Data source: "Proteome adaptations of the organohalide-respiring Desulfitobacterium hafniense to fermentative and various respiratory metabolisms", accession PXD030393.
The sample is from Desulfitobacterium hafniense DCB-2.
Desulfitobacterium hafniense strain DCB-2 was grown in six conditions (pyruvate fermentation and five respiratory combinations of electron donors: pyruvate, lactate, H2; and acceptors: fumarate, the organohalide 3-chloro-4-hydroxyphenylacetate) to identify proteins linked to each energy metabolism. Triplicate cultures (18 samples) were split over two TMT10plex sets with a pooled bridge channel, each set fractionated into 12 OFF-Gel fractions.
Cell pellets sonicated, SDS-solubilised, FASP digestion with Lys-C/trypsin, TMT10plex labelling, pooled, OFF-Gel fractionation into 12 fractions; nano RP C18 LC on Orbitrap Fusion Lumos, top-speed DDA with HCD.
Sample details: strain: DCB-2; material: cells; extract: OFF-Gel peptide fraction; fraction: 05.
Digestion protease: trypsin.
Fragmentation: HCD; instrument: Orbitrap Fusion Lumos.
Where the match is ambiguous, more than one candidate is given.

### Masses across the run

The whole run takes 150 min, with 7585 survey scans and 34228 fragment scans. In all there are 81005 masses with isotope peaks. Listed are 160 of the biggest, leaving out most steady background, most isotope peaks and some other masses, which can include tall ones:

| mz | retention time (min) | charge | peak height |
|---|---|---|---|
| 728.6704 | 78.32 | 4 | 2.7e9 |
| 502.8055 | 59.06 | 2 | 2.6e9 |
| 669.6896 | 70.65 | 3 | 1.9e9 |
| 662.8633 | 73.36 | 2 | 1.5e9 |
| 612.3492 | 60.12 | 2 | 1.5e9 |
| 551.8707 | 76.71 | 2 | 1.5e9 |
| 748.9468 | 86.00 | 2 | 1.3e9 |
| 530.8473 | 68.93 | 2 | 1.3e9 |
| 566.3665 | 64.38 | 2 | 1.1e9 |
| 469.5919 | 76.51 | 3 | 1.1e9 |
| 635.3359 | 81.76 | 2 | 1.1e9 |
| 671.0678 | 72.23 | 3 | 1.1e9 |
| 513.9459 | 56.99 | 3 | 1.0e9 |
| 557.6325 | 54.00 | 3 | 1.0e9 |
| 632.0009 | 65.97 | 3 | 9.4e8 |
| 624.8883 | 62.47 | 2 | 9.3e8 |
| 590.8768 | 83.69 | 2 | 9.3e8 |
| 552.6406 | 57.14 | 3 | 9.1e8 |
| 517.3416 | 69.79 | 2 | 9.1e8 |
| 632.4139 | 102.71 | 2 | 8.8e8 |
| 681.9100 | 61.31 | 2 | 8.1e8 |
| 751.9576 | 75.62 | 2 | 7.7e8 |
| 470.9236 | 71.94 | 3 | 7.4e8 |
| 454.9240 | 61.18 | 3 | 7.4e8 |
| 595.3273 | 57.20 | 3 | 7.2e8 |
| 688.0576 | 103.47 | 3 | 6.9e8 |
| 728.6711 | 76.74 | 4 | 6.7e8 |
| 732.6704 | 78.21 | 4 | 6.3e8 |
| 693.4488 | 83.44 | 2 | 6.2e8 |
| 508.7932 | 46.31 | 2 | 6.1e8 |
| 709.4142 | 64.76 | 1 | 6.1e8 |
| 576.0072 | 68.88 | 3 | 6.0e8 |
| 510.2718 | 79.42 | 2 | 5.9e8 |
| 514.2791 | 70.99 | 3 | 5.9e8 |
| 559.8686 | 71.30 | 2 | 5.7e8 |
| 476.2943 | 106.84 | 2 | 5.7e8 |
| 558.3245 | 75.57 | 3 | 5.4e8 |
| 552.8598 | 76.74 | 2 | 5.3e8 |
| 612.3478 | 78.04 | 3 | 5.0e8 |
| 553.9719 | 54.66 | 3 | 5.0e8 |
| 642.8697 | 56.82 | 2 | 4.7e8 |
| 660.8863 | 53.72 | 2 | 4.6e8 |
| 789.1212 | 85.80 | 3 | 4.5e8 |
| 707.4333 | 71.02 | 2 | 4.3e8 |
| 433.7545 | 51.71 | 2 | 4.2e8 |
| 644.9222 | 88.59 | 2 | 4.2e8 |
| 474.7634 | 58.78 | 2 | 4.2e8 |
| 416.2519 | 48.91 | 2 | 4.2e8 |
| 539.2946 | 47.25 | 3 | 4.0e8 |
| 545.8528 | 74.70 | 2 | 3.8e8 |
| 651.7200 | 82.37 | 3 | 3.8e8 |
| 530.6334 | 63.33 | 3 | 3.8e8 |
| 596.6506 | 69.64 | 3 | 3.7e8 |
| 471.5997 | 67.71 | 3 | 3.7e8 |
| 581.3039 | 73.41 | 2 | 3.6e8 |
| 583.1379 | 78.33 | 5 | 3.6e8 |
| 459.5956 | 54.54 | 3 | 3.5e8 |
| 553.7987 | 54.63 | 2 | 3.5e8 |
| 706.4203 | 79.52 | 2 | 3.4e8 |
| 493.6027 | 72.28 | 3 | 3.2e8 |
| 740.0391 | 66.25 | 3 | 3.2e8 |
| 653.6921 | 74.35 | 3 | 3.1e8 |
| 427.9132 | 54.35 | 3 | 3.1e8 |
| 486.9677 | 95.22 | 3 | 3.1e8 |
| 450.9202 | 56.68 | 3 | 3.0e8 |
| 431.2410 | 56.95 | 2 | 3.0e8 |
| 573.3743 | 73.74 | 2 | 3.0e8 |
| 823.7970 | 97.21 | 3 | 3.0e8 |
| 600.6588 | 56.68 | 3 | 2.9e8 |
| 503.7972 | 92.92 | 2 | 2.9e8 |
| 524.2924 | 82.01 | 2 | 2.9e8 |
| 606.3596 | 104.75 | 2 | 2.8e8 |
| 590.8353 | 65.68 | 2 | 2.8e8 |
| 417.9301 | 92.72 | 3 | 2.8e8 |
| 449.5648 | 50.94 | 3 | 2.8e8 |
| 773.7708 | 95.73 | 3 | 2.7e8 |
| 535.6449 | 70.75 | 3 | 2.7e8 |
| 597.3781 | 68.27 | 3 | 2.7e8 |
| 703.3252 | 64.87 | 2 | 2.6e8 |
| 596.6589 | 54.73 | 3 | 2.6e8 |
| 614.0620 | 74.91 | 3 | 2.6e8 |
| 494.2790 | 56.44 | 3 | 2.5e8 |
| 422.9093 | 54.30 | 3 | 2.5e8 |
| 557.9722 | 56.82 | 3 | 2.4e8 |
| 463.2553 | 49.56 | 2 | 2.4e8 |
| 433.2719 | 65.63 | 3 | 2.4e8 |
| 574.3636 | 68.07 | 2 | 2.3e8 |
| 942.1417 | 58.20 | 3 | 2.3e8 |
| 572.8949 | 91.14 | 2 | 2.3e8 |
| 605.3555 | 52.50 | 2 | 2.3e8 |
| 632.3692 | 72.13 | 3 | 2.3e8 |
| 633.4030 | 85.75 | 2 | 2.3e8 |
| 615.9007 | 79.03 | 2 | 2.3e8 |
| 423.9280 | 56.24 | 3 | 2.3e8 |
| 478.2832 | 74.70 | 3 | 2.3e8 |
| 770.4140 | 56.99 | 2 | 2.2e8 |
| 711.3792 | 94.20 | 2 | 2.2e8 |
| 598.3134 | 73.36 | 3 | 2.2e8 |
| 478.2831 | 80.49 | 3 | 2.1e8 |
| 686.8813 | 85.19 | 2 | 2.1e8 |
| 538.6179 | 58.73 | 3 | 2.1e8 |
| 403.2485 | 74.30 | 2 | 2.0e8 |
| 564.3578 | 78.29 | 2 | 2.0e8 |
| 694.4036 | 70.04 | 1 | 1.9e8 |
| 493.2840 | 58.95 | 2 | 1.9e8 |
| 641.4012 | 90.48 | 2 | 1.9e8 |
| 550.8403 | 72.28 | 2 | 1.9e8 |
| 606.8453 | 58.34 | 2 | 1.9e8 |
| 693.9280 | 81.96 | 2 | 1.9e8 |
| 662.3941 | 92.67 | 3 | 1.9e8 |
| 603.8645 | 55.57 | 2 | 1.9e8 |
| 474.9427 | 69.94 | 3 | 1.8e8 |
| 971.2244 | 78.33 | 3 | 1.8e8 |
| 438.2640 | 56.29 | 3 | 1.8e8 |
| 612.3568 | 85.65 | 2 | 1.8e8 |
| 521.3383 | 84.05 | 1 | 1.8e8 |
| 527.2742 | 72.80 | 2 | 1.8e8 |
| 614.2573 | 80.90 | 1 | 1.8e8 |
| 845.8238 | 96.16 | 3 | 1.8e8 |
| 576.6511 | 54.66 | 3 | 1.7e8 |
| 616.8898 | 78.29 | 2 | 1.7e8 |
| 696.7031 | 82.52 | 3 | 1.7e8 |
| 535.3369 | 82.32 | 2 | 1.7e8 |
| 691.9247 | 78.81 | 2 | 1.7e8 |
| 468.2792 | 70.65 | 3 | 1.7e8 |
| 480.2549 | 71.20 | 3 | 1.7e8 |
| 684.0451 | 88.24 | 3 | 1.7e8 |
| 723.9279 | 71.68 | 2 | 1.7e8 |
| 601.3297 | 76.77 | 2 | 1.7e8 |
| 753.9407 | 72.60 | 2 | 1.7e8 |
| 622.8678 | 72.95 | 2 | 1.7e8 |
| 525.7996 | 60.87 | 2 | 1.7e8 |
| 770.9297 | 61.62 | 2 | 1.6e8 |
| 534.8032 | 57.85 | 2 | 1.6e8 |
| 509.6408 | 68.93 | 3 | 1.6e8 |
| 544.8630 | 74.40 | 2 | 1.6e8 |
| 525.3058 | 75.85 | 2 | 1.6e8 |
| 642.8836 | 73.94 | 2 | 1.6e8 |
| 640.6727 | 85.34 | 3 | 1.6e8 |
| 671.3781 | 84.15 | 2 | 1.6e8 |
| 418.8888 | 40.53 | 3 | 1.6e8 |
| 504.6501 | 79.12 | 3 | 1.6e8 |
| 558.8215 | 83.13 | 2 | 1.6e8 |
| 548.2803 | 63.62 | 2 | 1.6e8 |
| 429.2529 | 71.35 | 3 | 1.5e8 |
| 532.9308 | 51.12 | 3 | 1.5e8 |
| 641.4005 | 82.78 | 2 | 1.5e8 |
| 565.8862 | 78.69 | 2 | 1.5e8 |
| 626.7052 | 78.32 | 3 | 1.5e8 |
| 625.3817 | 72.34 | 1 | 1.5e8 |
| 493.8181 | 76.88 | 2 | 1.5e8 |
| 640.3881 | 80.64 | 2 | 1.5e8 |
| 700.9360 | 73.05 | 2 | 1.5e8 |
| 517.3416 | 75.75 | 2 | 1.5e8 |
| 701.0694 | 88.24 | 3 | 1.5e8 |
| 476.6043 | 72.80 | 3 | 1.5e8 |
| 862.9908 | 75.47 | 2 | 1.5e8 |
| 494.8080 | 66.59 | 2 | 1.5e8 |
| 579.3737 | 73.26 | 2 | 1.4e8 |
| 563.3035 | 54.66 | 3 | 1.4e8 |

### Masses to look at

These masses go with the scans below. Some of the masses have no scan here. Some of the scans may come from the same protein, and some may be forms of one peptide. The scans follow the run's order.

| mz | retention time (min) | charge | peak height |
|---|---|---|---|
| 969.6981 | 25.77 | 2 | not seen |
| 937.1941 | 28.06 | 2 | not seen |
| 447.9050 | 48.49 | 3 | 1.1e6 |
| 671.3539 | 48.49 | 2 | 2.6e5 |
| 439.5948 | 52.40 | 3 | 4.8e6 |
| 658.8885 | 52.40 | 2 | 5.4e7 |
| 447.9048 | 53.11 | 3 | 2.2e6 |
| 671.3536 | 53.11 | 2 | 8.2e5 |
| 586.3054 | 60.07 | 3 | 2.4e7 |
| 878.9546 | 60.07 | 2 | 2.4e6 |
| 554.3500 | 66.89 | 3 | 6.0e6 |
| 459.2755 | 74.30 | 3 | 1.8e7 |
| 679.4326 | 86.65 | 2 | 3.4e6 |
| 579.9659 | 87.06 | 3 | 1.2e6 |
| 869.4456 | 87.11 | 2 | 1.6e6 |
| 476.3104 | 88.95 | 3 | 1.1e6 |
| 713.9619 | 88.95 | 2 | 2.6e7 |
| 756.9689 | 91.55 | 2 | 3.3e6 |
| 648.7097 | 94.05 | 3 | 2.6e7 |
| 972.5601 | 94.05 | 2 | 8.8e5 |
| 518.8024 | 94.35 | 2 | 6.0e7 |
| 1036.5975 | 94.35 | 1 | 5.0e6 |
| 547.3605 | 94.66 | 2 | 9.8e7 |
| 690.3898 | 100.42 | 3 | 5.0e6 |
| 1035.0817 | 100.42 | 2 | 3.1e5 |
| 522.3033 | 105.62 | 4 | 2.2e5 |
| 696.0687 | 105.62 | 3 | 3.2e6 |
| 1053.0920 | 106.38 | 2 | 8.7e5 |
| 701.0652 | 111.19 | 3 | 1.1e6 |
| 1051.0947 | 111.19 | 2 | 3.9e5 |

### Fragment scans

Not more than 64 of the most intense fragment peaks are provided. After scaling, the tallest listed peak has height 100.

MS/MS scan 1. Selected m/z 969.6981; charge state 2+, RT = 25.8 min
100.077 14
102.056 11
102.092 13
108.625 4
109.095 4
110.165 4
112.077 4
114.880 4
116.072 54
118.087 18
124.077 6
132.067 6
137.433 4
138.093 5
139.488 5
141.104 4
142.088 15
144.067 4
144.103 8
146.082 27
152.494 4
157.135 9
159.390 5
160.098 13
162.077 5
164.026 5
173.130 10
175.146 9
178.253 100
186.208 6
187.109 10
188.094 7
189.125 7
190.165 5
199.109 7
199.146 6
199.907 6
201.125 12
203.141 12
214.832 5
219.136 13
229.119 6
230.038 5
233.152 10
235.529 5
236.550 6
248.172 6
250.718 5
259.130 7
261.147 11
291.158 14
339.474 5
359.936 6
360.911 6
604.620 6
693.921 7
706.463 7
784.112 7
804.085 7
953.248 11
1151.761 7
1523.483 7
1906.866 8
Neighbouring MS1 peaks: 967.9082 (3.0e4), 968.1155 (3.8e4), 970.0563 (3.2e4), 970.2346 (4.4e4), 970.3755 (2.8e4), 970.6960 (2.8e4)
Labelled peaks: no assignments
Possible peptides: not identified

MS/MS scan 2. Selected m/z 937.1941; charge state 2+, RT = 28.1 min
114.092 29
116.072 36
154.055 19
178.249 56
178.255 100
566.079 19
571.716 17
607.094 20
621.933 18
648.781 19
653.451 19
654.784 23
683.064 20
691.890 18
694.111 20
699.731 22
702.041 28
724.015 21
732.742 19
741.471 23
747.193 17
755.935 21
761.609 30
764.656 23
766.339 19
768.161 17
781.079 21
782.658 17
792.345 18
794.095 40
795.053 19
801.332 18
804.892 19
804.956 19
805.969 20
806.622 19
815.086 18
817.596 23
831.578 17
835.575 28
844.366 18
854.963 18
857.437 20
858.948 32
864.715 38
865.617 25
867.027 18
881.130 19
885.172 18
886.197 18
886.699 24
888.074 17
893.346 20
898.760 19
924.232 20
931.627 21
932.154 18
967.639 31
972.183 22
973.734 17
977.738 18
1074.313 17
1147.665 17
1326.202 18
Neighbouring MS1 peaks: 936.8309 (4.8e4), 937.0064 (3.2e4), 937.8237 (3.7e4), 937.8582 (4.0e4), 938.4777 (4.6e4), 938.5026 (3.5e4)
Labelled peaks: no assignments
Possible peptides: none found

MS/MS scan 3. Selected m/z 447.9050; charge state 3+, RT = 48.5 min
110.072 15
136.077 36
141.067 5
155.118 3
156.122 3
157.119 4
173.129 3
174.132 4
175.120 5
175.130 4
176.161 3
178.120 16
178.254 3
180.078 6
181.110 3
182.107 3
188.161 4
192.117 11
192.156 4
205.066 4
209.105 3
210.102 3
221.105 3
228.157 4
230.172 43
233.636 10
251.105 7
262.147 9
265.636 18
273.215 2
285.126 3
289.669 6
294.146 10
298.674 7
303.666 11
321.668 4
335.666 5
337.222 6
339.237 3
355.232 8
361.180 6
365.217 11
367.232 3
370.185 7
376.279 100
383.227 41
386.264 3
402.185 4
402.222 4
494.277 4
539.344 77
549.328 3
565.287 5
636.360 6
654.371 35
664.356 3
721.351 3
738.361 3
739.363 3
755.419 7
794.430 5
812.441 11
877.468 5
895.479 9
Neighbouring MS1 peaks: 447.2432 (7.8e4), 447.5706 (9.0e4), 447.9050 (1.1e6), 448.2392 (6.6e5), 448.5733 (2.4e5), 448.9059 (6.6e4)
Labelled peaks: y1 (376.279) | y2 (539.344) | y3 (654.371) | y4 (755.419) | y5 (812.441) | b1 (383.227) | b1²⁺ (192.117) | b2²⁺ (265.636) | b3²⁺ (294.146) | b5²⁺ (402.185) | y3-H2O (636.360) | y5-H2O (794.430) | y6-CH4SO (895.479) | b4-H2O²⁺ (335.666) | b5-CH4SO (739.363) | a1 (355.232) | internal-M[Oxidation]G (205.066) | immonium H (110.072) | immonium Y (136.077) | cleaved tag (230.172)
Possible peptides: {"[TMT6plex]-H[Oxidation]M[Oxidation]GTDYK[TMT6plex]": 0.90}
Source protein: Chaperone protein DnaK (dnaK, B8FUN4)

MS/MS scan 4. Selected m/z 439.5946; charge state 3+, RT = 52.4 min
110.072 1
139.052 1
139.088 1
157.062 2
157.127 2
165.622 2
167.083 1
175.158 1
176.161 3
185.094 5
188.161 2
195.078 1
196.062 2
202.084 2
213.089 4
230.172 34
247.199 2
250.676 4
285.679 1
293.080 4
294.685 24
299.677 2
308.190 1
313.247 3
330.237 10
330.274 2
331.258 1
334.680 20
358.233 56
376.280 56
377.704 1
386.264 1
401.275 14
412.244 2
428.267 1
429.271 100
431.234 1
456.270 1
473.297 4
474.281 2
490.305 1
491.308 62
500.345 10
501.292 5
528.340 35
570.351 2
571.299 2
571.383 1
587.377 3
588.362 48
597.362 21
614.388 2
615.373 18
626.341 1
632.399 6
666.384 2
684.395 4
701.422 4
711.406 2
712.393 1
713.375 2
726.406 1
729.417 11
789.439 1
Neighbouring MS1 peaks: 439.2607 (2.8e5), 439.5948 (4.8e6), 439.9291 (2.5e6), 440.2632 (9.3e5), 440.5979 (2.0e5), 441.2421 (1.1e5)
Labelled peaks: y1 (376.280) | y2 (491.308) | y3 (588.362) | y3²⁺ (294.685) | y5 (789.439) | b1 (358.233) | b2 (429.271) | b3 (528.340) | b4 (615.373) | b5 (729.417) | y2-H2O (473.297) | y2-NH3 (474.281) | y3-H2O (570.351) | y3-H2O²⁺ (285.679) | y4-H2O (684.395) | b2-NH3 (412.244) | b4-H2O (597.362) | b5-H2O (711.406) | b5-NH3 (712.393) | a1 (330.237) | a2 (401.275) | a3 (500.345) | a4 (587.377) | a5 (701.422) | internal-PD-CO (185.094) | internal-SN (202.084) | internal-PD (213.089) | cleaved tag (230.172)
Possible peptides: {"[TMT6plex]-QAVSNPDK[TMT6plex]": 0.99}
Source protein: Chaperone protein DnaK (dnaK, B8FUN4)

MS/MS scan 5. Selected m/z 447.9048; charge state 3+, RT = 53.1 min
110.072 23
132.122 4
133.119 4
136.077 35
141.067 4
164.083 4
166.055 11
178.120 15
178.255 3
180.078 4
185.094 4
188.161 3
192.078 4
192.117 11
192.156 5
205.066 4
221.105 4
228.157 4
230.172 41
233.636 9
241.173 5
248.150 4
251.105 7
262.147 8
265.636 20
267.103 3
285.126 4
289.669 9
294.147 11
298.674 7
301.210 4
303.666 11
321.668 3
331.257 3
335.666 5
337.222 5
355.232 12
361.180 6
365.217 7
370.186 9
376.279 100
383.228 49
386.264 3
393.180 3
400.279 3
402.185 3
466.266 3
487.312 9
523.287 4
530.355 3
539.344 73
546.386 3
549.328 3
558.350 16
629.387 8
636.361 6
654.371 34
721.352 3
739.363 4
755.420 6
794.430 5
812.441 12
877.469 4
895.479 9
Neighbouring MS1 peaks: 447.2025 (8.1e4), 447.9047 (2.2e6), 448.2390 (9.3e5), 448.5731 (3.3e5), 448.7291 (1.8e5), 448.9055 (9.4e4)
The same precursor as scan 3, but 5 min later. The peaks in common include that scan's b2²⁺, b3²⁺, b5²⁺, y1, y2, y3, y4 and y5.
Labelled peaks: y1 (376.279) | y2 (539.344) | y3 (654.371) | y4 (755.420) | y5 (812.441) | b1 (383.228) | b1²⁺ (192.117) | b2²⁺ (265.636) | b3²⁺ (294.147) | b5²⁺ (402.185) | y3-H2O (636.361) | y5-H2O (794.430) | y6-CH4SO (895.479) | b2-CH4SO (466.266) | b3-CH4SO (523.287) | b4-H2O²⁺ (335.666) | b5-CH4SO (739.363) | b5-H2O²⁺ (393.180) | a1 (355.232) | internal-M[Oxidation]G (205.066) | immonium H (110.072) | immonium Y (136.077) | cleaved tag (230.172)
Possible peptides: {"[TMT6plex]-H[Oxidation]M[Oxidation]GTDYK[TMT6plex]": 0.90}
Source protein: Chaperone protein DnaK (dnaK, B8FUN4)

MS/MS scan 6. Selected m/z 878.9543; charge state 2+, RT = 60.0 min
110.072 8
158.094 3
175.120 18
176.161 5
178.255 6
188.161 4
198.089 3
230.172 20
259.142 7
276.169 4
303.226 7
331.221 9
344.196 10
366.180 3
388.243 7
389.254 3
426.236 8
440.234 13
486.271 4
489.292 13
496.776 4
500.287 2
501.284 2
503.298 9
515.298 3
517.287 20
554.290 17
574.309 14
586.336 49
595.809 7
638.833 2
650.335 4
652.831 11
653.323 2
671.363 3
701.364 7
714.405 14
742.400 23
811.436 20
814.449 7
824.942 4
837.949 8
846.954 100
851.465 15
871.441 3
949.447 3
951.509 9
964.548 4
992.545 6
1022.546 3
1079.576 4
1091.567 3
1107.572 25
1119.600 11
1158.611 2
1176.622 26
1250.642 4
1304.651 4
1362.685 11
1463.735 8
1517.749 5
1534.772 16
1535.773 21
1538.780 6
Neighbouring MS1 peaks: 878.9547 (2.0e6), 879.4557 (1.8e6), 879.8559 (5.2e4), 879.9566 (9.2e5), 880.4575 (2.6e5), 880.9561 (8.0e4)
Labelled peaks: y1 (175.120) | y2 (276.169) | y3 (389.254) | y4 (503.298) | y5 (650.335) | b1 (331.221) | b2 (388.243) | b3 (517.287) | b4 (574.309) | b5 (671.363) | b6 (742.400) | b7²⁺ (440.234) | b8 (992.545) | b8²⁺ (496.776) | b9 (1107.572) | b9²⁺ (554.290) | y1-NH3 (158.094) | y2-NH3 (259.142) | y4-NH3 (486.271) | y5-CH4SO (586.336) | y6-CH4SO (701.364) | y7-CH4SO (814.449) | y8-CH4SO (951.509) | y9-CH4SO (1022.546) | y10-CH4SO (1119.600) | y11-CH4SO (1176.622) | y13-CH4SO (1362.685) | b11-CH4SO (1304.651) | b12-H2O (1463.735) | a1 (303.226) | a3 (489.292) | a6 (714.405) | a8 (964.548) | a9 (1079.576) | precursor-CH4SO²⁺ (846.954) | internal-HLD (366.180) | immonium H (110.072) | cleaved tag (230.172)
Possible peptides: {"[TMT6plex]-TGEGPAHLDM[Oxidation]NITR": 0.99}
Source protein: Chaperone protein DnaK (dnaK, B8FUN4)

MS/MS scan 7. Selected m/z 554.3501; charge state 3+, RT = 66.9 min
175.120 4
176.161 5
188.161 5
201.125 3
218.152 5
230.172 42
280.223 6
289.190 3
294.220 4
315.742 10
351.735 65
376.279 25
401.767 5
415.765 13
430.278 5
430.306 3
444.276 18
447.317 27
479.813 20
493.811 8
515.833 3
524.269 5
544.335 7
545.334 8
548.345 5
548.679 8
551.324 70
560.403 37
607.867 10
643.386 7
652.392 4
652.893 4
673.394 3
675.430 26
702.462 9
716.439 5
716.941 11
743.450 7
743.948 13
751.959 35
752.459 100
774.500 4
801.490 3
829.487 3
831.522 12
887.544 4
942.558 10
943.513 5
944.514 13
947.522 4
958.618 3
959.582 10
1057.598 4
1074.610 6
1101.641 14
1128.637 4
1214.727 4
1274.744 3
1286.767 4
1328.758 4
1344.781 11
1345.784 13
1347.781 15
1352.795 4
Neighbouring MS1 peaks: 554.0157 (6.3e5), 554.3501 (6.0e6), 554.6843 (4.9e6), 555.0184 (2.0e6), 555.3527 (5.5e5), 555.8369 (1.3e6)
Labelled peaks: y1 (376.279) | y2 (447.317) | y3 (560.403) | y4 (675.430) | y5 (774.500) | y6 (831.522) | y7 (959.582) | y8 (1074.610) | b1²⁺ (294.220) | b2 (702.462) | b2²⁺ (351.735) | b3²⁺ (415.765) | b4 (887.544) | b4²⁺ (444.276) | b5²⁺ (493.811) | b6 (1101.641) | b6²⁺ (551.324) | b7 (1214.727) | b7²⁺ (607.867) | b8²⁺ (643.386) | y7-NH3 (942.558) | precursor-H2O³⁺ (548.345) | precursor-NH3³⁺ (548.679) | cleaved tag (230.172)
Possible peptides: {"[TMT6plex]-K[TMT6plex]DQGVDLAK[TMT6plex]": 0.99}
Source protein: Chaperone protein DnaK (dnaK, B8FUN4)

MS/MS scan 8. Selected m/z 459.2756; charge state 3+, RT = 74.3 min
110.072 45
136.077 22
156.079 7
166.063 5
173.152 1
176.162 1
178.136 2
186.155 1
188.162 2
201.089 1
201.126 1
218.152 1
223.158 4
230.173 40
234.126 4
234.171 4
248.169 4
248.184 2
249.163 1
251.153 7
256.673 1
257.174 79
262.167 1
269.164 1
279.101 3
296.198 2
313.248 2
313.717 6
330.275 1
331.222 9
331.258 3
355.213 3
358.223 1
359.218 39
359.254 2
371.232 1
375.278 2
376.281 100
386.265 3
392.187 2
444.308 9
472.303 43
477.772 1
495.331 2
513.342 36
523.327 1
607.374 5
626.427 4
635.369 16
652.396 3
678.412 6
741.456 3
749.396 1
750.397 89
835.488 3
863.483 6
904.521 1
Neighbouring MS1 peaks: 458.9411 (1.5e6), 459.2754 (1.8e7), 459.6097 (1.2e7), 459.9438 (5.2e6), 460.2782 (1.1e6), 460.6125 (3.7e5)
Labelled peaks: y1 (376.281) | y2 (513.342) | y2²⁺ (257.174) | y3 (626.427) | y3²⁺ (313.717) | y4 (741.456) | y4²⁺ (371.232) | y5 (904.521) | b1 (359.218) | b2 (472.303) | b3 (635.369) | b4 (750.397) | b5 (863.483) | y1-NH3 (359.254) | y2-H2O (495.331) | a1 (331.222) | a2 (444.308) | a3 (607.374) | a5 (835.488) | internal-LH-CO (223.158) | internal-LH (251.153) | internal-YD (279.101) | internal-LYD (392.187) | immonium H (110.072) | immonium Y (136.077) | cleaved tag (230.173)
Possible peptides: {"[TMT6plex]-ELYDLHK[TMT6plex]": 0.99}
Source protein: lipoate--protein ligase (Dhaf_2894, B8FYJ4)

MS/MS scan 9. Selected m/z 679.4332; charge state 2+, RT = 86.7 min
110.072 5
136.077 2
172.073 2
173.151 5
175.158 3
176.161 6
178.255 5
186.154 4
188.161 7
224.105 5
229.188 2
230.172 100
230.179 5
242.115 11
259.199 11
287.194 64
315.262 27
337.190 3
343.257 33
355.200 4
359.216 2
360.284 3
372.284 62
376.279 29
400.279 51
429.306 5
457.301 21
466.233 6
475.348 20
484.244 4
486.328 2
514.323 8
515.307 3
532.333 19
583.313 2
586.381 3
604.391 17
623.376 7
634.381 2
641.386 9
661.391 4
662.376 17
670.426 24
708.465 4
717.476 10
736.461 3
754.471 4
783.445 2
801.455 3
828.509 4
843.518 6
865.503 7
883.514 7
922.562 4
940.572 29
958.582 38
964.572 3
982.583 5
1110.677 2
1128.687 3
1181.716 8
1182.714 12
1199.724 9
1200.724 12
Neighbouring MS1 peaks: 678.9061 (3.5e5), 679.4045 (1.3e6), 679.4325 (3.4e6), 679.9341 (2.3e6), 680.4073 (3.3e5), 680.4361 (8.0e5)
Labelled peaks: y1 (376.279) | y2 (475.348) | y3 (604.391) | y4 (717.476) | y6 (958.582) | b1 (287.194) | b2 (400.279) | b4 (641.386) | b5 (754.471) | b6 (883.514) | b7 (982.583) | y3-H2O (586.381) | y5-NH3 (828.509) | y6-H2O (940.572) | b4-H2O (623.376) | b5-H2O (736.461) | b6-H2O (865.503) | b7-H2O (964.572) | a1 (259.199) | a2 (372.284) | precursor-H2O²⁺ (670.426) | internal-P[Oxidation]Q (242.115) | internal-IP[Oxidation]Q (355.200) | internal-P[Oxidation]QIE (484.244) | internal-P[Oxidation]QIEV (583.313) | cleaved tag (230.172)
Possible peptides: {"[TMT6plex]-GIP[Oxidation]QIEVK[TMT6plex]": 0.75}
Source protein: Chaperone protein DnaK (dnaK, B8FUN4), if the peptide is right

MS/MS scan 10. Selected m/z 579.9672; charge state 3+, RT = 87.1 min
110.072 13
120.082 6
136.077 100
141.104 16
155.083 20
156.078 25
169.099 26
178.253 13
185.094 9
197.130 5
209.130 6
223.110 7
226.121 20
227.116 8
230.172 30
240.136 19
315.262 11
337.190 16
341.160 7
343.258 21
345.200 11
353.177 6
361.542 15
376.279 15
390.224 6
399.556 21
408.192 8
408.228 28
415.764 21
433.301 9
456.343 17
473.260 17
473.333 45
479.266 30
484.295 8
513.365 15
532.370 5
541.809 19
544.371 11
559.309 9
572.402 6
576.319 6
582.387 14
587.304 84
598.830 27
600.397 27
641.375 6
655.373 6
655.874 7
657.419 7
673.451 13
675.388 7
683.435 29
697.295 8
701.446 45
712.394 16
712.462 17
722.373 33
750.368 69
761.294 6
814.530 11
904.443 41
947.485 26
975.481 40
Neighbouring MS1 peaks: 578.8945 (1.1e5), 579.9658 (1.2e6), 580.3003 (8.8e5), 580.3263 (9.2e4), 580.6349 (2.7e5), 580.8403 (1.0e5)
Labelled peaks: y1 (156.078) | y2 (227.116) | y3 (341.160) | y7 (761.294) | b1 (343.258) | b2 (456.343) | b3 (513.365) | b4 (600.397) | b5 (701.446) | b6 (814.530) | y7-CH4SO (697.295) | b4-H2O (582.387) | b5-H2O (683.435) | a1 (315.262) | a4 (572.402) | a5 (673.451) | immonium H (110.072) | immonium Y (136.077) | cleaved tag (230.172)
Possible peptides: {"[TMT6plex]-IIGSTIYSDAM[Oxidation]NAH": 0.99}
Source protein: lipoate--protein ligase (Dhaf_2894, B8FYJ4)

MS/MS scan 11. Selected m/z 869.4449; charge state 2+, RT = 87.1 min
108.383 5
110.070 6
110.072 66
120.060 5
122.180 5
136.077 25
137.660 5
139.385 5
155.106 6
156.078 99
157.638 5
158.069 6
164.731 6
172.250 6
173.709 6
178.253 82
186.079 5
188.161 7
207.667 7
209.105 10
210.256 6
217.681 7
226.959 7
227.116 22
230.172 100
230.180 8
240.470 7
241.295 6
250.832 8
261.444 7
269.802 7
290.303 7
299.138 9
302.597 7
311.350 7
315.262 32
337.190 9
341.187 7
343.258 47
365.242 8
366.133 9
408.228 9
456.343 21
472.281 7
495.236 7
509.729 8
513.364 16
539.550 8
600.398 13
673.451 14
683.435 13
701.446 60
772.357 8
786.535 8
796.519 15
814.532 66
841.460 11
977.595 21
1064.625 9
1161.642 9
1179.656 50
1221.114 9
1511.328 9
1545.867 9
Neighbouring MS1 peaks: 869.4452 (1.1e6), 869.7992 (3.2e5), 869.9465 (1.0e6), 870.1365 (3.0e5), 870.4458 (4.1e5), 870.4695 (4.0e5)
Same neutral mass as scan 10, at another charge and at about the same time. The peaks in common include scan 10's b1, b2, b3, b4, b5, b6, y1 and y2.
Labelled peaks: y1 (156.078) | y2 (227.116) | b1 (343.258) | b2 (456.343) | b3 (513.364) | b4 (600.398) | b5 (701.446) | b6 (814.532) | b7 (977.595) | b8 (1064.625) | b9 (1179.656) | y2-H2O (209.105) | y5-CH4SO (495.236) | b5-H2O (683.435) | b6-H2O (796.519) | b9-H2O (1161.642) | a1 (315.262) | a5 (673.451) | a6 (786.535) | internal-YSD (366.133) | immonium H (110.072) | immonium Y (136.077) | cleaved tag (230.172)
Possible peptides: {"[TMT6plex]-IIGSTIYSDAM[Oxidation]NAH": 0.99}
Source protein: lipoate--protein ligase (Dhaf_2894, B8FYJ4)

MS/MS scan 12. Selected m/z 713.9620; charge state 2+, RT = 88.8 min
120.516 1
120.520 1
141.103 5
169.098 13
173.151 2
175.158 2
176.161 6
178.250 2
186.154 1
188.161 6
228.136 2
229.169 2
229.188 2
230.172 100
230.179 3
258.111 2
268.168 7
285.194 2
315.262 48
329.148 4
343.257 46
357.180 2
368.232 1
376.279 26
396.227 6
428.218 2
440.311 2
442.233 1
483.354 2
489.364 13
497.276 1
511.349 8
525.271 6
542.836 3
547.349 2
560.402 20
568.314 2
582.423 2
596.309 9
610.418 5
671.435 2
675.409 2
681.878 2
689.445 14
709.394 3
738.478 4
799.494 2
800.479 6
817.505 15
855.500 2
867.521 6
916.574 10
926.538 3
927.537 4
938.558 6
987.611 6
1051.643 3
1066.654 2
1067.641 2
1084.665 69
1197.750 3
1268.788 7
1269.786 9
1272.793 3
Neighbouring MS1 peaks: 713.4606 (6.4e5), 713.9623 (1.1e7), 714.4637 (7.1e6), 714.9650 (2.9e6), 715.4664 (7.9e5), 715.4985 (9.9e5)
Labelled peaks: y1 (376.279) | y2 (489.364) | y3 (560.402) | y4 (689.445) | y5 (817.505) | y6 (916.574) | y7 (987.611) | y8 (1084.665) | y8²⁺ (542.836) | b1 (343.257) | b2 (440.311) | b3 (511.349) | b4 (610.418) | b5 (738.478) | b6 (867.521) | b7 (938.558) | b8 (1051.643) | y4-H2O (671.435) | y5-H2O (799.494) | y5-NH3 (800.479) | y8-H2O (1066.654) | y8-NH3 (1067.641) | a1 (315.262) | a3 (483.354) | a4 (582.423) | internal-PA-CO (141.103) | internal-PA (169.098) | internal-VQ (228.136) | internal-QE (258.111) | internal-PAV (268.168) | internal-QEA (329.148) | internal-VQE (357.180) | internal-PAVQ (396.227) | internal-AVQE (428.218) | internal-QEAI (442.233) | internal-PAVQE (525.271) | internal-PAVQEA (596.309) | cleaved tag (230.172)
Possible peptides: {"[TMT6plex]-IPAVQEAIK[TMT6plex]": 0.99}
Source protein: Chaperone protein DnaK (dnaK, B8FUN4)

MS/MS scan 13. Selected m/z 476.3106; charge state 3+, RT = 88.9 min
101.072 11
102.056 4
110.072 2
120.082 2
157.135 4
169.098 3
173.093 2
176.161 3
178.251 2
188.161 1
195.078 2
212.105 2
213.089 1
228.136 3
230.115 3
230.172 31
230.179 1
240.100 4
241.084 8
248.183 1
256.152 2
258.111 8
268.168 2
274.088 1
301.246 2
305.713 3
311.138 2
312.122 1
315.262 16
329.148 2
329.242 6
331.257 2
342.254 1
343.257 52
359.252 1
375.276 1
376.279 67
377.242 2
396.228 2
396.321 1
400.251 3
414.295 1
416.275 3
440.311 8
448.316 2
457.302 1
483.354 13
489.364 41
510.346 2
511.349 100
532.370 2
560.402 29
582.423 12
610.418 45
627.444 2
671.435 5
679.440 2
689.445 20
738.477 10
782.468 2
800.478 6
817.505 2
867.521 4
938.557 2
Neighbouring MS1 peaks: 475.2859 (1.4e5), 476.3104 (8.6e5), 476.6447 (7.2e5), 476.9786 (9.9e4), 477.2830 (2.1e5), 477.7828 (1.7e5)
Same neutral mass as scan 12, in a different charge state and at about the same time. Recurring here: that scan's b5, b6, b7, y1, y2, y3, y4 and y5.
Labelled peaks: y1 (376.279) | y2 (489.364) | y3 (560.402) | y4 (689.445) | y5 (817.505) | b1 (343.257) | b2 (440.311) | b3 (511.349) | b4 (610.418) | b5 (738.477) | b6 (867.521) | b7 (938.557) | y1-NH3 (359.252) | y4-H2O (671.435) | y5-NH3 (800.478) | y5-H2O²⁺ (400.251) | a1 (315.262) | a3 (483.354) | a4 (582.423) | internal-PA (169.098) | internal-VQ (228.136) | internal-QE-CO (230.115) | internal-QE-H2O (240.100) | internal-QE (258.111) | internal-PAV (268.168) | internal-QEA-H2O (311.138) | internal-QEA (329.148) | internal-PAVQ (396.228) | immonium Q (101.072) | immonium E (102.056) | cleaved tag (230.172)
Possible peptides: {"[TMT6plex]-IPAVQEAIK[TMT6plex]": 0.99}
Source protein: Chaperone protein DnaK (dnaK, B8FUN4)

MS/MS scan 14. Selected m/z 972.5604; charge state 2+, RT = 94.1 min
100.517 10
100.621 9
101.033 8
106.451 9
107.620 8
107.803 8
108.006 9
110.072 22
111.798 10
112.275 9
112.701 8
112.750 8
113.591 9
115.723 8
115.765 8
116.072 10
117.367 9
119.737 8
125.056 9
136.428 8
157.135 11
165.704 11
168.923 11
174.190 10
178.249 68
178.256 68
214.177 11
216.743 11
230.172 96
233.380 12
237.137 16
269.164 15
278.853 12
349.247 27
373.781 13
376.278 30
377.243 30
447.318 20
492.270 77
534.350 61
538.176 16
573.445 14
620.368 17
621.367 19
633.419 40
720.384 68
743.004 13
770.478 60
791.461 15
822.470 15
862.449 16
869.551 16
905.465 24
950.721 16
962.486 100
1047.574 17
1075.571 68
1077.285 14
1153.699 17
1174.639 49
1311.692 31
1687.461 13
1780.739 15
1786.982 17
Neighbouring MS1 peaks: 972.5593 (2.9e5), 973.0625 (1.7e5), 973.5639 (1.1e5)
Labelled peaks: y1 (376.278) | y2 (447.318) | y3 (534.350) | y4 (633.419) | y5 (770.478) | y6 (869.551) | y9 (1153.699) | b1 (377.243) | b2 (492.270) | b4 (720.384) | b6 (905.465) | b7 (962.486) | b8 (1075.571) | b9 (1174.639) | b10 (1311.692) | a1 (349.247) | a8 (1047.574) | internal-VH (237.137) | immonium H (110.072) | cleaved tag (230.172)
Possible peptides: {"[TMT6plex]-FDIDANGIVHVSAK[TMT6plex]": 0.99}
Source protein: Chaperone protein DnaK (dnaK, B8FUN4)

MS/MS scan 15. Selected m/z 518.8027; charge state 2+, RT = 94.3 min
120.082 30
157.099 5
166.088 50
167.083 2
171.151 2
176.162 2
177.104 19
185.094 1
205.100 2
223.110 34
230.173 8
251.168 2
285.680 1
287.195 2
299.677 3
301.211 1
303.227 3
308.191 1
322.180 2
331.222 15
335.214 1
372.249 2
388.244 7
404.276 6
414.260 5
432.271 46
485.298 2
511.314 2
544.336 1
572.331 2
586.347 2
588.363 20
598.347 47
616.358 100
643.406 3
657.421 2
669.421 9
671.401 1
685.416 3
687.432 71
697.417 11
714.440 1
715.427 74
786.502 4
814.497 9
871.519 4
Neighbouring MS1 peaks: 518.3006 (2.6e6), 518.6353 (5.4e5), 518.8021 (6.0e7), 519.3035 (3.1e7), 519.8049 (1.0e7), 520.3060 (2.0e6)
Labelled peaks: y1 (166.088) | y2 (223.110) | y3 (322.180) | b1 (331.222) | b2 (432.271) | b4 (616.358) | b5 (715.427) | b6 (814.497) | b7 (871.519) | y2-H2O (205.100) | b2-H2O (414.260) | b3-H2O (511.314) | b4-H2O (598.347) | b5-H2O (697.417) | a1 (303.227) | a2 (404.276) | a4 (588.363) | a5 (687.432) | a6 (786.502) | internal-VG (157.099) | internal-PS-H2O (167.083) | internal-PS (185.094) | immonium F (120.082) | cleaved tag (230.173)
Possible peptides: {"[TMT6plex]-TTPSVVGF": 0.99}
Source protein: Chaperone protein DnaK (dnaK, B8FUN4)

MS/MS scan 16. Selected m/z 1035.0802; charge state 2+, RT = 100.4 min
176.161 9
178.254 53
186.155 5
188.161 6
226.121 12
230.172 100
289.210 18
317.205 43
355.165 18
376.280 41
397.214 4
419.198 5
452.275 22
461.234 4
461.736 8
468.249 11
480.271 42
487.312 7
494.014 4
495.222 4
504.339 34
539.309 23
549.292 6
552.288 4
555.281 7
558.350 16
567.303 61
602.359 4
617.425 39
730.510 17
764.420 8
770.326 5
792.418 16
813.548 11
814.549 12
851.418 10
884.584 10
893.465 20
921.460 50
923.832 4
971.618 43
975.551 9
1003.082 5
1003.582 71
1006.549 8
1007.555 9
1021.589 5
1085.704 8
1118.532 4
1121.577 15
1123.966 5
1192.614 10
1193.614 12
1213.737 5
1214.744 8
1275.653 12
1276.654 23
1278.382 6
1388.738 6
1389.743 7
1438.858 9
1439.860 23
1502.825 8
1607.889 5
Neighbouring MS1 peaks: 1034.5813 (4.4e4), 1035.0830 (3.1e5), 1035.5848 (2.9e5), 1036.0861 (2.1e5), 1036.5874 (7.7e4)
Labelled peaks: y1 (376.280) | y2 (504.339) | y3 (617.425) | y4 (730.510) | b1 (317.205) | b2 (480.271) | b3 (567.303) | b5 (792.418) | b6 (921.460) | b8 (1121.577) | b9 (1192.614) | y2-NH3 (487.312) | y5-CH4SO (813.548) | y6-CH4SO (884.584) | y7-CH4SO (971.618) | y11-CH4SO (1438.858) | b3-H2O (549.292) | b10-CH4SO (1275.653) | b11-CH4SO (1388.738) | a1 (289.210) | a2 (452.275) | a3 (539.309) | a5 (764.420) | a6 (893.465) | precursor-CH4SO²⁺ (1003.082) | internal-PQ (226.121) | internal-PQE (355.165) | internal-ISAM[Oxidation] (419.198) | internal-PQEI (468.249) | internal-PQEIS (555.281) | cleaved tag (230.172) | y5-CH4SO isotope (814.549) | b9 isotope (1193.614) | b11-CH4SO isotope (1389.743)
Possible peptides: {"[TMT6plex]-SYSPQEISAM[Oxidation]ILQK[TMT6plex]": 0.99}
Source protein: Chaperone protein DnaK (dnaK, B8FUN4)

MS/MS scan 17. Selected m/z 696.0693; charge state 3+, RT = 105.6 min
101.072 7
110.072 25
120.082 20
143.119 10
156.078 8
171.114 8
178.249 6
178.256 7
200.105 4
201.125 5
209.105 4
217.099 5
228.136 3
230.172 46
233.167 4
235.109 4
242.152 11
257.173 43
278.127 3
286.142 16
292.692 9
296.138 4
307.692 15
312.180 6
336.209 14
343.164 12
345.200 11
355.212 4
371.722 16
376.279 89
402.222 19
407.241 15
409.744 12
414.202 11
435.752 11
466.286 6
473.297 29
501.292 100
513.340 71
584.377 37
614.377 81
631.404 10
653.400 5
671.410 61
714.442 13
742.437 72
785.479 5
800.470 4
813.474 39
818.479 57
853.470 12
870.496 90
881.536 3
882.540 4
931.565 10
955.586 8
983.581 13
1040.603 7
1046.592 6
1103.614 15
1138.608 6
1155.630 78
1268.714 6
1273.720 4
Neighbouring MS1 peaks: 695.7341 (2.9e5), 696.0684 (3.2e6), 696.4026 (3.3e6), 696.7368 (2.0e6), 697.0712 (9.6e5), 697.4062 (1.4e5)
Labelled peaks: y1 (376.279) | y2 (513.340) | y2²⁺ (257.173) | y3 (584.377) | y3²⁺ (292.692) | y4 (671.410) | y4²⁺ (336.209) | y5 (818.479) | y5²⁺ (409.744) | y6 (931.565) | y6²⁺ (466.286) | y7 (1046.592) | y8 (1103.614) | y10 (1273.720) | b1 (345.200) | b2 (402.222) | b3 (501.292) | b4 (614.377) | b5 (742.437) | b6 (813.474) | b7 (870.496) | b8 (983.581) | b9 (1040.603) | b10 (1155.630) | b11 (1268.714) | y4-H2O (653.400) | y5-H2O (800.470) | b7-NH3 (853.470) | b10-NH3 (1138.608) | a3 (473.297) | a5 (714.442) | a6 (785.479) | a8 (955.586) | internal-GL-CO (143.119) | internal-GL (171.114) | internal-QA (200.105) | internal-AH (209.105) | internal-FS-H2O (217.099) | internal-GLG (228.136) | internal-FS (235.109) | internal-LQ (242.152) | internal-SAH-H2O (278.127) | internal-LGD (286.142) | internal-SAH (296.138) | internal-GLGD (343.164) | immonium Q (101.072) | immonium H (110.072) | immonium F (120.082) | cleaved tag (230.172)
Possible peptides: {"[TMT6plex]-DGVLQAGLGDIFSAHK[TMT6plex]": 0.99}
Source protein: Peptidase U62 modulator of DNA gyrase (Dhaf_4088, B8FT81)

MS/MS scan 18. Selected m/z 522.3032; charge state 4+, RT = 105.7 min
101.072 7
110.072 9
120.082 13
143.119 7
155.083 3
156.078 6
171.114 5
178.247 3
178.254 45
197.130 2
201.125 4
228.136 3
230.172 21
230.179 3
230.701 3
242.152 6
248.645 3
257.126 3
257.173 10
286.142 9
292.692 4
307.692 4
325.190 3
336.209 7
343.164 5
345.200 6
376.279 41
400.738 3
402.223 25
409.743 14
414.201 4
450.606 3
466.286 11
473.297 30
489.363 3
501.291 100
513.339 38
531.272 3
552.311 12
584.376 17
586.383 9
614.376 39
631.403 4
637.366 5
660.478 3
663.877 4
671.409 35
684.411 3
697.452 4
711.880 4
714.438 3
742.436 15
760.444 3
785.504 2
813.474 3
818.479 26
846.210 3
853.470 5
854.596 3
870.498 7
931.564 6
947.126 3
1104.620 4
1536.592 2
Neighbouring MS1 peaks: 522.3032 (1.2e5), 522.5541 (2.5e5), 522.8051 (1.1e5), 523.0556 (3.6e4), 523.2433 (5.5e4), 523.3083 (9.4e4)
The same neutral mass as scan 17, at another charge and at about the same time. Shared peaks include scan 17's y3, y3²⁺, y4, y4²⁺, y5, y5²⁺, y6 and y6²⁺.
Labelled peaks: y1 (376.279) | y2 (513.339) | y2²⁺ (257.173) | y3 (584.376) | y3²⁺ (292.692) | y4 (671.409) | y4²⁺ (336.209) | y5 (818.479) | y5²⁺ (409.743) | y6 (931.564) | y6²⁺ (466.286) | y8²⁺ (552.311) | y10²⁺ (637.366) | b1 (345.200) | b2 (402.223) | b3 (501.291) | b4 (614.376) | b5 (742.436) | b6 (813.474) | b7 (870.498) | y5-H2O²⁺ (400.738) | y11-H2O²⁺ (663.877) | b7-NH3 (853.470) | a3 (473.297) | a4 (586.383) | a5 (714.438) | internal-GL-CO (143.119) | internal-GL (171.114) | internal-GLG (228.136) | internal-LQ (242.152) | internal-QAG (257.126) | internal-LGD (286.142) | internal-GLGD (343.164) | immonium Q (101.072) | immonium H (110.072) | immonium F (120.082) | cleaved tag (230.172)
Possible peptides: {"[TMT6plex]-DGVLQAGLGDIFSAHK[TMT6plex]": 0.99}
Source protein: Peptidase U62 modulator of DNA gyrase (Dhaf_4088, B8FT81)

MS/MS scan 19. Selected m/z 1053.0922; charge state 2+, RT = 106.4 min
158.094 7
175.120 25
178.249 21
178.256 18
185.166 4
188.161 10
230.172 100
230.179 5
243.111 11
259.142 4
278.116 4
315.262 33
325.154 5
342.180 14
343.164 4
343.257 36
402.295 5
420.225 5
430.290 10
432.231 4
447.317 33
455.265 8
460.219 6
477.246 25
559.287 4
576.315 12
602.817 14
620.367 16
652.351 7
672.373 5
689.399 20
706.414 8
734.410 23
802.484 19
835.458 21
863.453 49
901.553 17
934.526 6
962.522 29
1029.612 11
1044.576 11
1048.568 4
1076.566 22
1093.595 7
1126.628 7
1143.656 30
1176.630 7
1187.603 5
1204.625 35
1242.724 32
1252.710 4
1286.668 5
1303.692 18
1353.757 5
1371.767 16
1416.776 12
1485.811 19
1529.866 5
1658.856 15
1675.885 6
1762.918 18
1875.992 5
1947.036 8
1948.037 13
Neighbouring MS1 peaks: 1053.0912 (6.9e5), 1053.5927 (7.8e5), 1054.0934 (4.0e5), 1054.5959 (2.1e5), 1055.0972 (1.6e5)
Labelled peaks: y1 (175.120) | y4 (420.225) | y5 (477.246) | y6 (576.315) | y7 (689.399) | y8 (802.484) | y9 (901.553) | y10 (1029.612) | y11 (1143.656) | y12 (1242.724) | y13 (1371.767) | y14 (1485.811) | y15 (1675.885) | y16 (1762.918) | b1 (343.257) | b2 (430.290) | b3 (620.367) | b4 (734.410) | b5 (863.453) | b6 (962.522) | b7 (1076.566) | b8 (1204.625) | b9 (1303.692) | b10 (1416.776) | b11 (1529.866) | y1-NH3 (158.094) | y2-NH3 (259.142) | y5-NH3 (460.219) | y6-NH3 (559.287) | y7-NH3 (672.373) | y11-NH3 (1126.628) | y13-H2O (1353.757) | y15-NH3 (1658.856) | b8-NH3 (1187.603) | b9-NH3 (1286.668) | a1 (315.262) | a2 (402.295) | a4 (706.414) | a5 (835.458) | a6 (934.526) | a7 (1048.568) | a8 (1176.630) | precursor-NH3²⁺ (1044.576) | internal-NQ (243.111) | internal-SW[Trp->Kynurenin] (278.116) | internal-NEV-H2O (325.154) | internal-VNQ (342.180) | internal-NEV (343.164) | internal-NQVI (455.265) | cleaved tag (230.172)
Possible peptides: {"[TMT6plex]-LSW[Trp->Kynurenin]NEVNQVILVGGSTR": 0.90}
Source protein: Chaperone protein DnaK (dnaK, B8FUN4)

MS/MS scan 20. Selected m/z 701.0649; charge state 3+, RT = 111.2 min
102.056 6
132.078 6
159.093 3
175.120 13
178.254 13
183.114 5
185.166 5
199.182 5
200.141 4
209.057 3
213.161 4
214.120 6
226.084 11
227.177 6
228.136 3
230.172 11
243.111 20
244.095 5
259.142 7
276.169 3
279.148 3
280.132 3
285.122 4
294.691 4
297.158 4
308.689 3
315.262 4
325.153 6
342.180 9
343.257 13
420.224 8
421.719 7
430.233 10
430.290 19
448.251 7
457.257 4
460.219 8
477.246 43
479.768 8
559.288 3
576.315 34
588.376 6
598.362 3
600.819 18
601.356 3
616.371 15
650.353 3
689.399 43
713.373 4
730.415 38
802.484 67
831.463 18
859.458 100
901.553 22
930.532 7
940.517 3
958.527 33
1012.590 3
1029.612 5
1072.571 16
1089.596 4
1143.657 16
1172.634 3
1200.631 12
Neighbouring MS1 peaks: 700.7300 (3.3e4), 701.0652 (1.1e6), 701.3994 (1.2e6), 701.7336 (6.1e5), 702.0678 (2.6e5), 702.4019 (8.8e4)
Against scan 19, the neutral mass is about 4.00 Da lighter. Shared peaks include scan 19's y4, y5, y6, y7, y8, y9, y10 and y11. Moved by the same mass: that scan's b3 to 616.371, b4 to 730.415, b5 to 859.458, b6 to 958.527, b7 to 1072.571.
Labelled peaks: y1 (175.120) | y2 (276.169) | y4 (420.224) | y5 (477.246) | y6 (576.315) | y7 (689.399) | y8 (802.484) | y9 (901.553) | y10 (1029.612) | y11 (1143.657) | b1 (343.257) | b2 (430.290) | b3 (616.371) | b4 (730.415) | b5 (859.458) | b6 (958.527) | b7 (1072.571) | b8 (1200.631) | y2-NH3 (259.142) | y5-NH3 (460.219) | y6-NH3 (559.288) | y10-NH3 (1012.590) | b3-H2O (598.362) | b6-H2O (940.517) | a1 (315.262) | a3 (588.376) | a5 (831.463) | a6 (930.532) | a8 (1172.634) | internal-VI-CO (185.166) | internal-IL-CO (199.182) | internal-QV-CO (200.141) | internal-VI (213.161) | internal-VN (214.120) | internal-NE-H2O (226.084) | internal-IL (227.177) | internal-QV (228.136) | internal-NQ (243.111) | internal-NE (244.095) | internal-VNQ (342.180) | immonium E (102.056) | immonium W (159.093) | cleaved tag (230.172)
Possible peptides: {"[TMT6plex]-LSWNEVNQVILVGGSTR": 0.99}
Source protein: Chaperone protein DnaK (dnaK, B8FUN4)

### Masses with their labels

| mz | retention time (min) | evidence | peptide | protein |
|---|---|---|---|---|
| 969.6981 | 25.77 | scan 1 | not assigned | - |
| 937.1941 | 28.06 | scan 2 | not assigned | - |
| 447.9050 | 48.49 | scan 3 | [TMT6plex]-H[Oxidation]M[Oxidation]GTDYK[TMT6plex] | dnaK |
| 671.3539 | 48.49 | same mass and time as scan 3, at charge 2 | [TMT6plex]-H[Oxidation]M[Oxidation]GTDYK[TMT6plex] | dnaK |
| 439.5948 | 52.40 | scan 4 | [TMT6plex]-QAVSNPDK[TMT6plex] | dnaK |
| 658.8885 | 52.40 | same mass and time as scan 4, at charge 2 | [TMT6plex]-QAVSNPDK[TMT6plex] | dnaK |
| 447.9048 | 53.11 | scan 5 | [TMT6plex]-H[Oxidation]M[Oxidation]GTDYK[TMT6plex] | dnaK |
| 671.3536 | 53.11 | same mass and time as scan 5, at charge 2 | [TMT6plex]-H[Oxidation]M[Oxidation]GTDYK[TMT6plex] | dnaK |
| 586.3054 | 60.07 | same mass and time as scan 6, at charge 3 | [TMT6plex]-TGEGPAHLDM[Oxidation]NITR | dnaK |
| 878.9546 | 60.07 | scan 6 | [TMT6plex]-TGEGPAHLDM[Oxidation]NITR | dnaK |
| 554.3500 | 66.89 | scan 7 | [TMT6plex]-K[TMT6plex]DQGVDLAK[TMT6plex] | dnaK |
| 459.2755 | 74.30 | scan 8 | [TMT6plex]-ELYDLHK[TMT6plex] | lipoate--protein ligase (B8FYJ4) |
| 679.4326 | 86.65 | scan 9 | [TMT6plex]-GIP[Oxidation]QIEVK[TMT6plex] (uncertain) | dnaK, if the peptide is right |
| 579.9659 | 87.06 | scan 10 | [TMT6plex]-IIGSTIYSDAM[Oxidation]NAH | lipoate--protein ligase (B8FYJ4) |
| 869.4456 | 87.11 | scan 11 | [TMT6plex]-IIGSTIYSDAM[Oxidation]NAH | lipoate--protein ligase (B8FYJ4) |
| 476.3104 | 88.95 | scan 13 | [TMT6plex]-IPAVQEAIK[TMT6plex] | dnaK |
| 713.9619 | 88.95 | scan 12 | [TMT6plex]-IPAVQEAIK[TMT6plex] | dnaK |
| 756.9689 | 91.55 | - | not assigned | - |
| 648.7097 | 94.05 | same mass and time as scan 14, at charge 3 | [TMT6plex]-FDIDANGIVHVSAK[TMT6plex] | dnaK |
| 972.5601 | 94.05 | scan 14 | [TMT6plex]-FDIDANGIVHVSAK[TMT6plex] | dnaK |
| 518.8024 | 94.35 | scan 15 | [TMT6plex]-TTPSVVGF | dnaK |
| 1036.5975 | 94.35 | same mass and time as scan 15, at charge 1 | [TMT6plex]-TTPSVVGF | dnaK |
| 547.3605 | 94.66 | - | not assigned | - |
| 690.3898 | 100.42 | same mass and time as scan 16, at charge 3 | [TMT6plex]-SYSPQEISAM[Oxidation]ILQK[TMT6plex] | dnaK |
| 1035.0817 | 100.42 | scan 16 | [TMT6plex]-SYSPQEISAM[Oxidation]ILQK[TMT6plex] | dnaK |
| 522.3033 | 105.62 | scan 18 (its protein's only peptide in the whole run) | [TMT6plex]-DGVLQAGLGDIFSAHK[TMT6plex] | Peptidase U62 modulator of DNA gyrase (B8FT81) (rests on one peptide) |
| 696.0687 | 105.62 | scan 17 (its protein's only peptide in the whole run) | [TMT6plex]-DGVLQAGLGDIFSAHK[TMT6plex] | Peptidase U62 modulator of DNA gyrase (B8FT81) (rests on one peptide) |
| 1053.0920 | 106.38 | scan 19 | [TMT6plex]-LSW[Trp->Kynurenin]NEVNQVILVGGSTR | dnaK |
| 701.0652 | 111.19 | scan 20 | [TMT6plex]-LSWNEVNQVILVGGSTR | dnaK |
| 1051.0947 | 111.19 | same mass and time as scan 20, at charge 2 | [TMT6plex]-LSWNEVNQVILVGGSTR | dnaK |

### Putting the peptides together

- Scans 3, 4, 5, 6, 7, 12, 13, 14, 15, 16, 19 and 20: 9 peptides of Chaperone protein DnaK (dnaK, B8FUN4). These scans cover residues 35-42, 57-64, 72-78, 85-98, 217-225, 260-273, 300-325 and 447-460 of its 614 residues. Scan 9 may belong here too.
- Scans 8, 10 and 11: 2 peptides of lipoate--protein ligase (Dhaf_2894, B8FYJ4). These scans cover residues 97-103 and 271-284 of its 334 residues.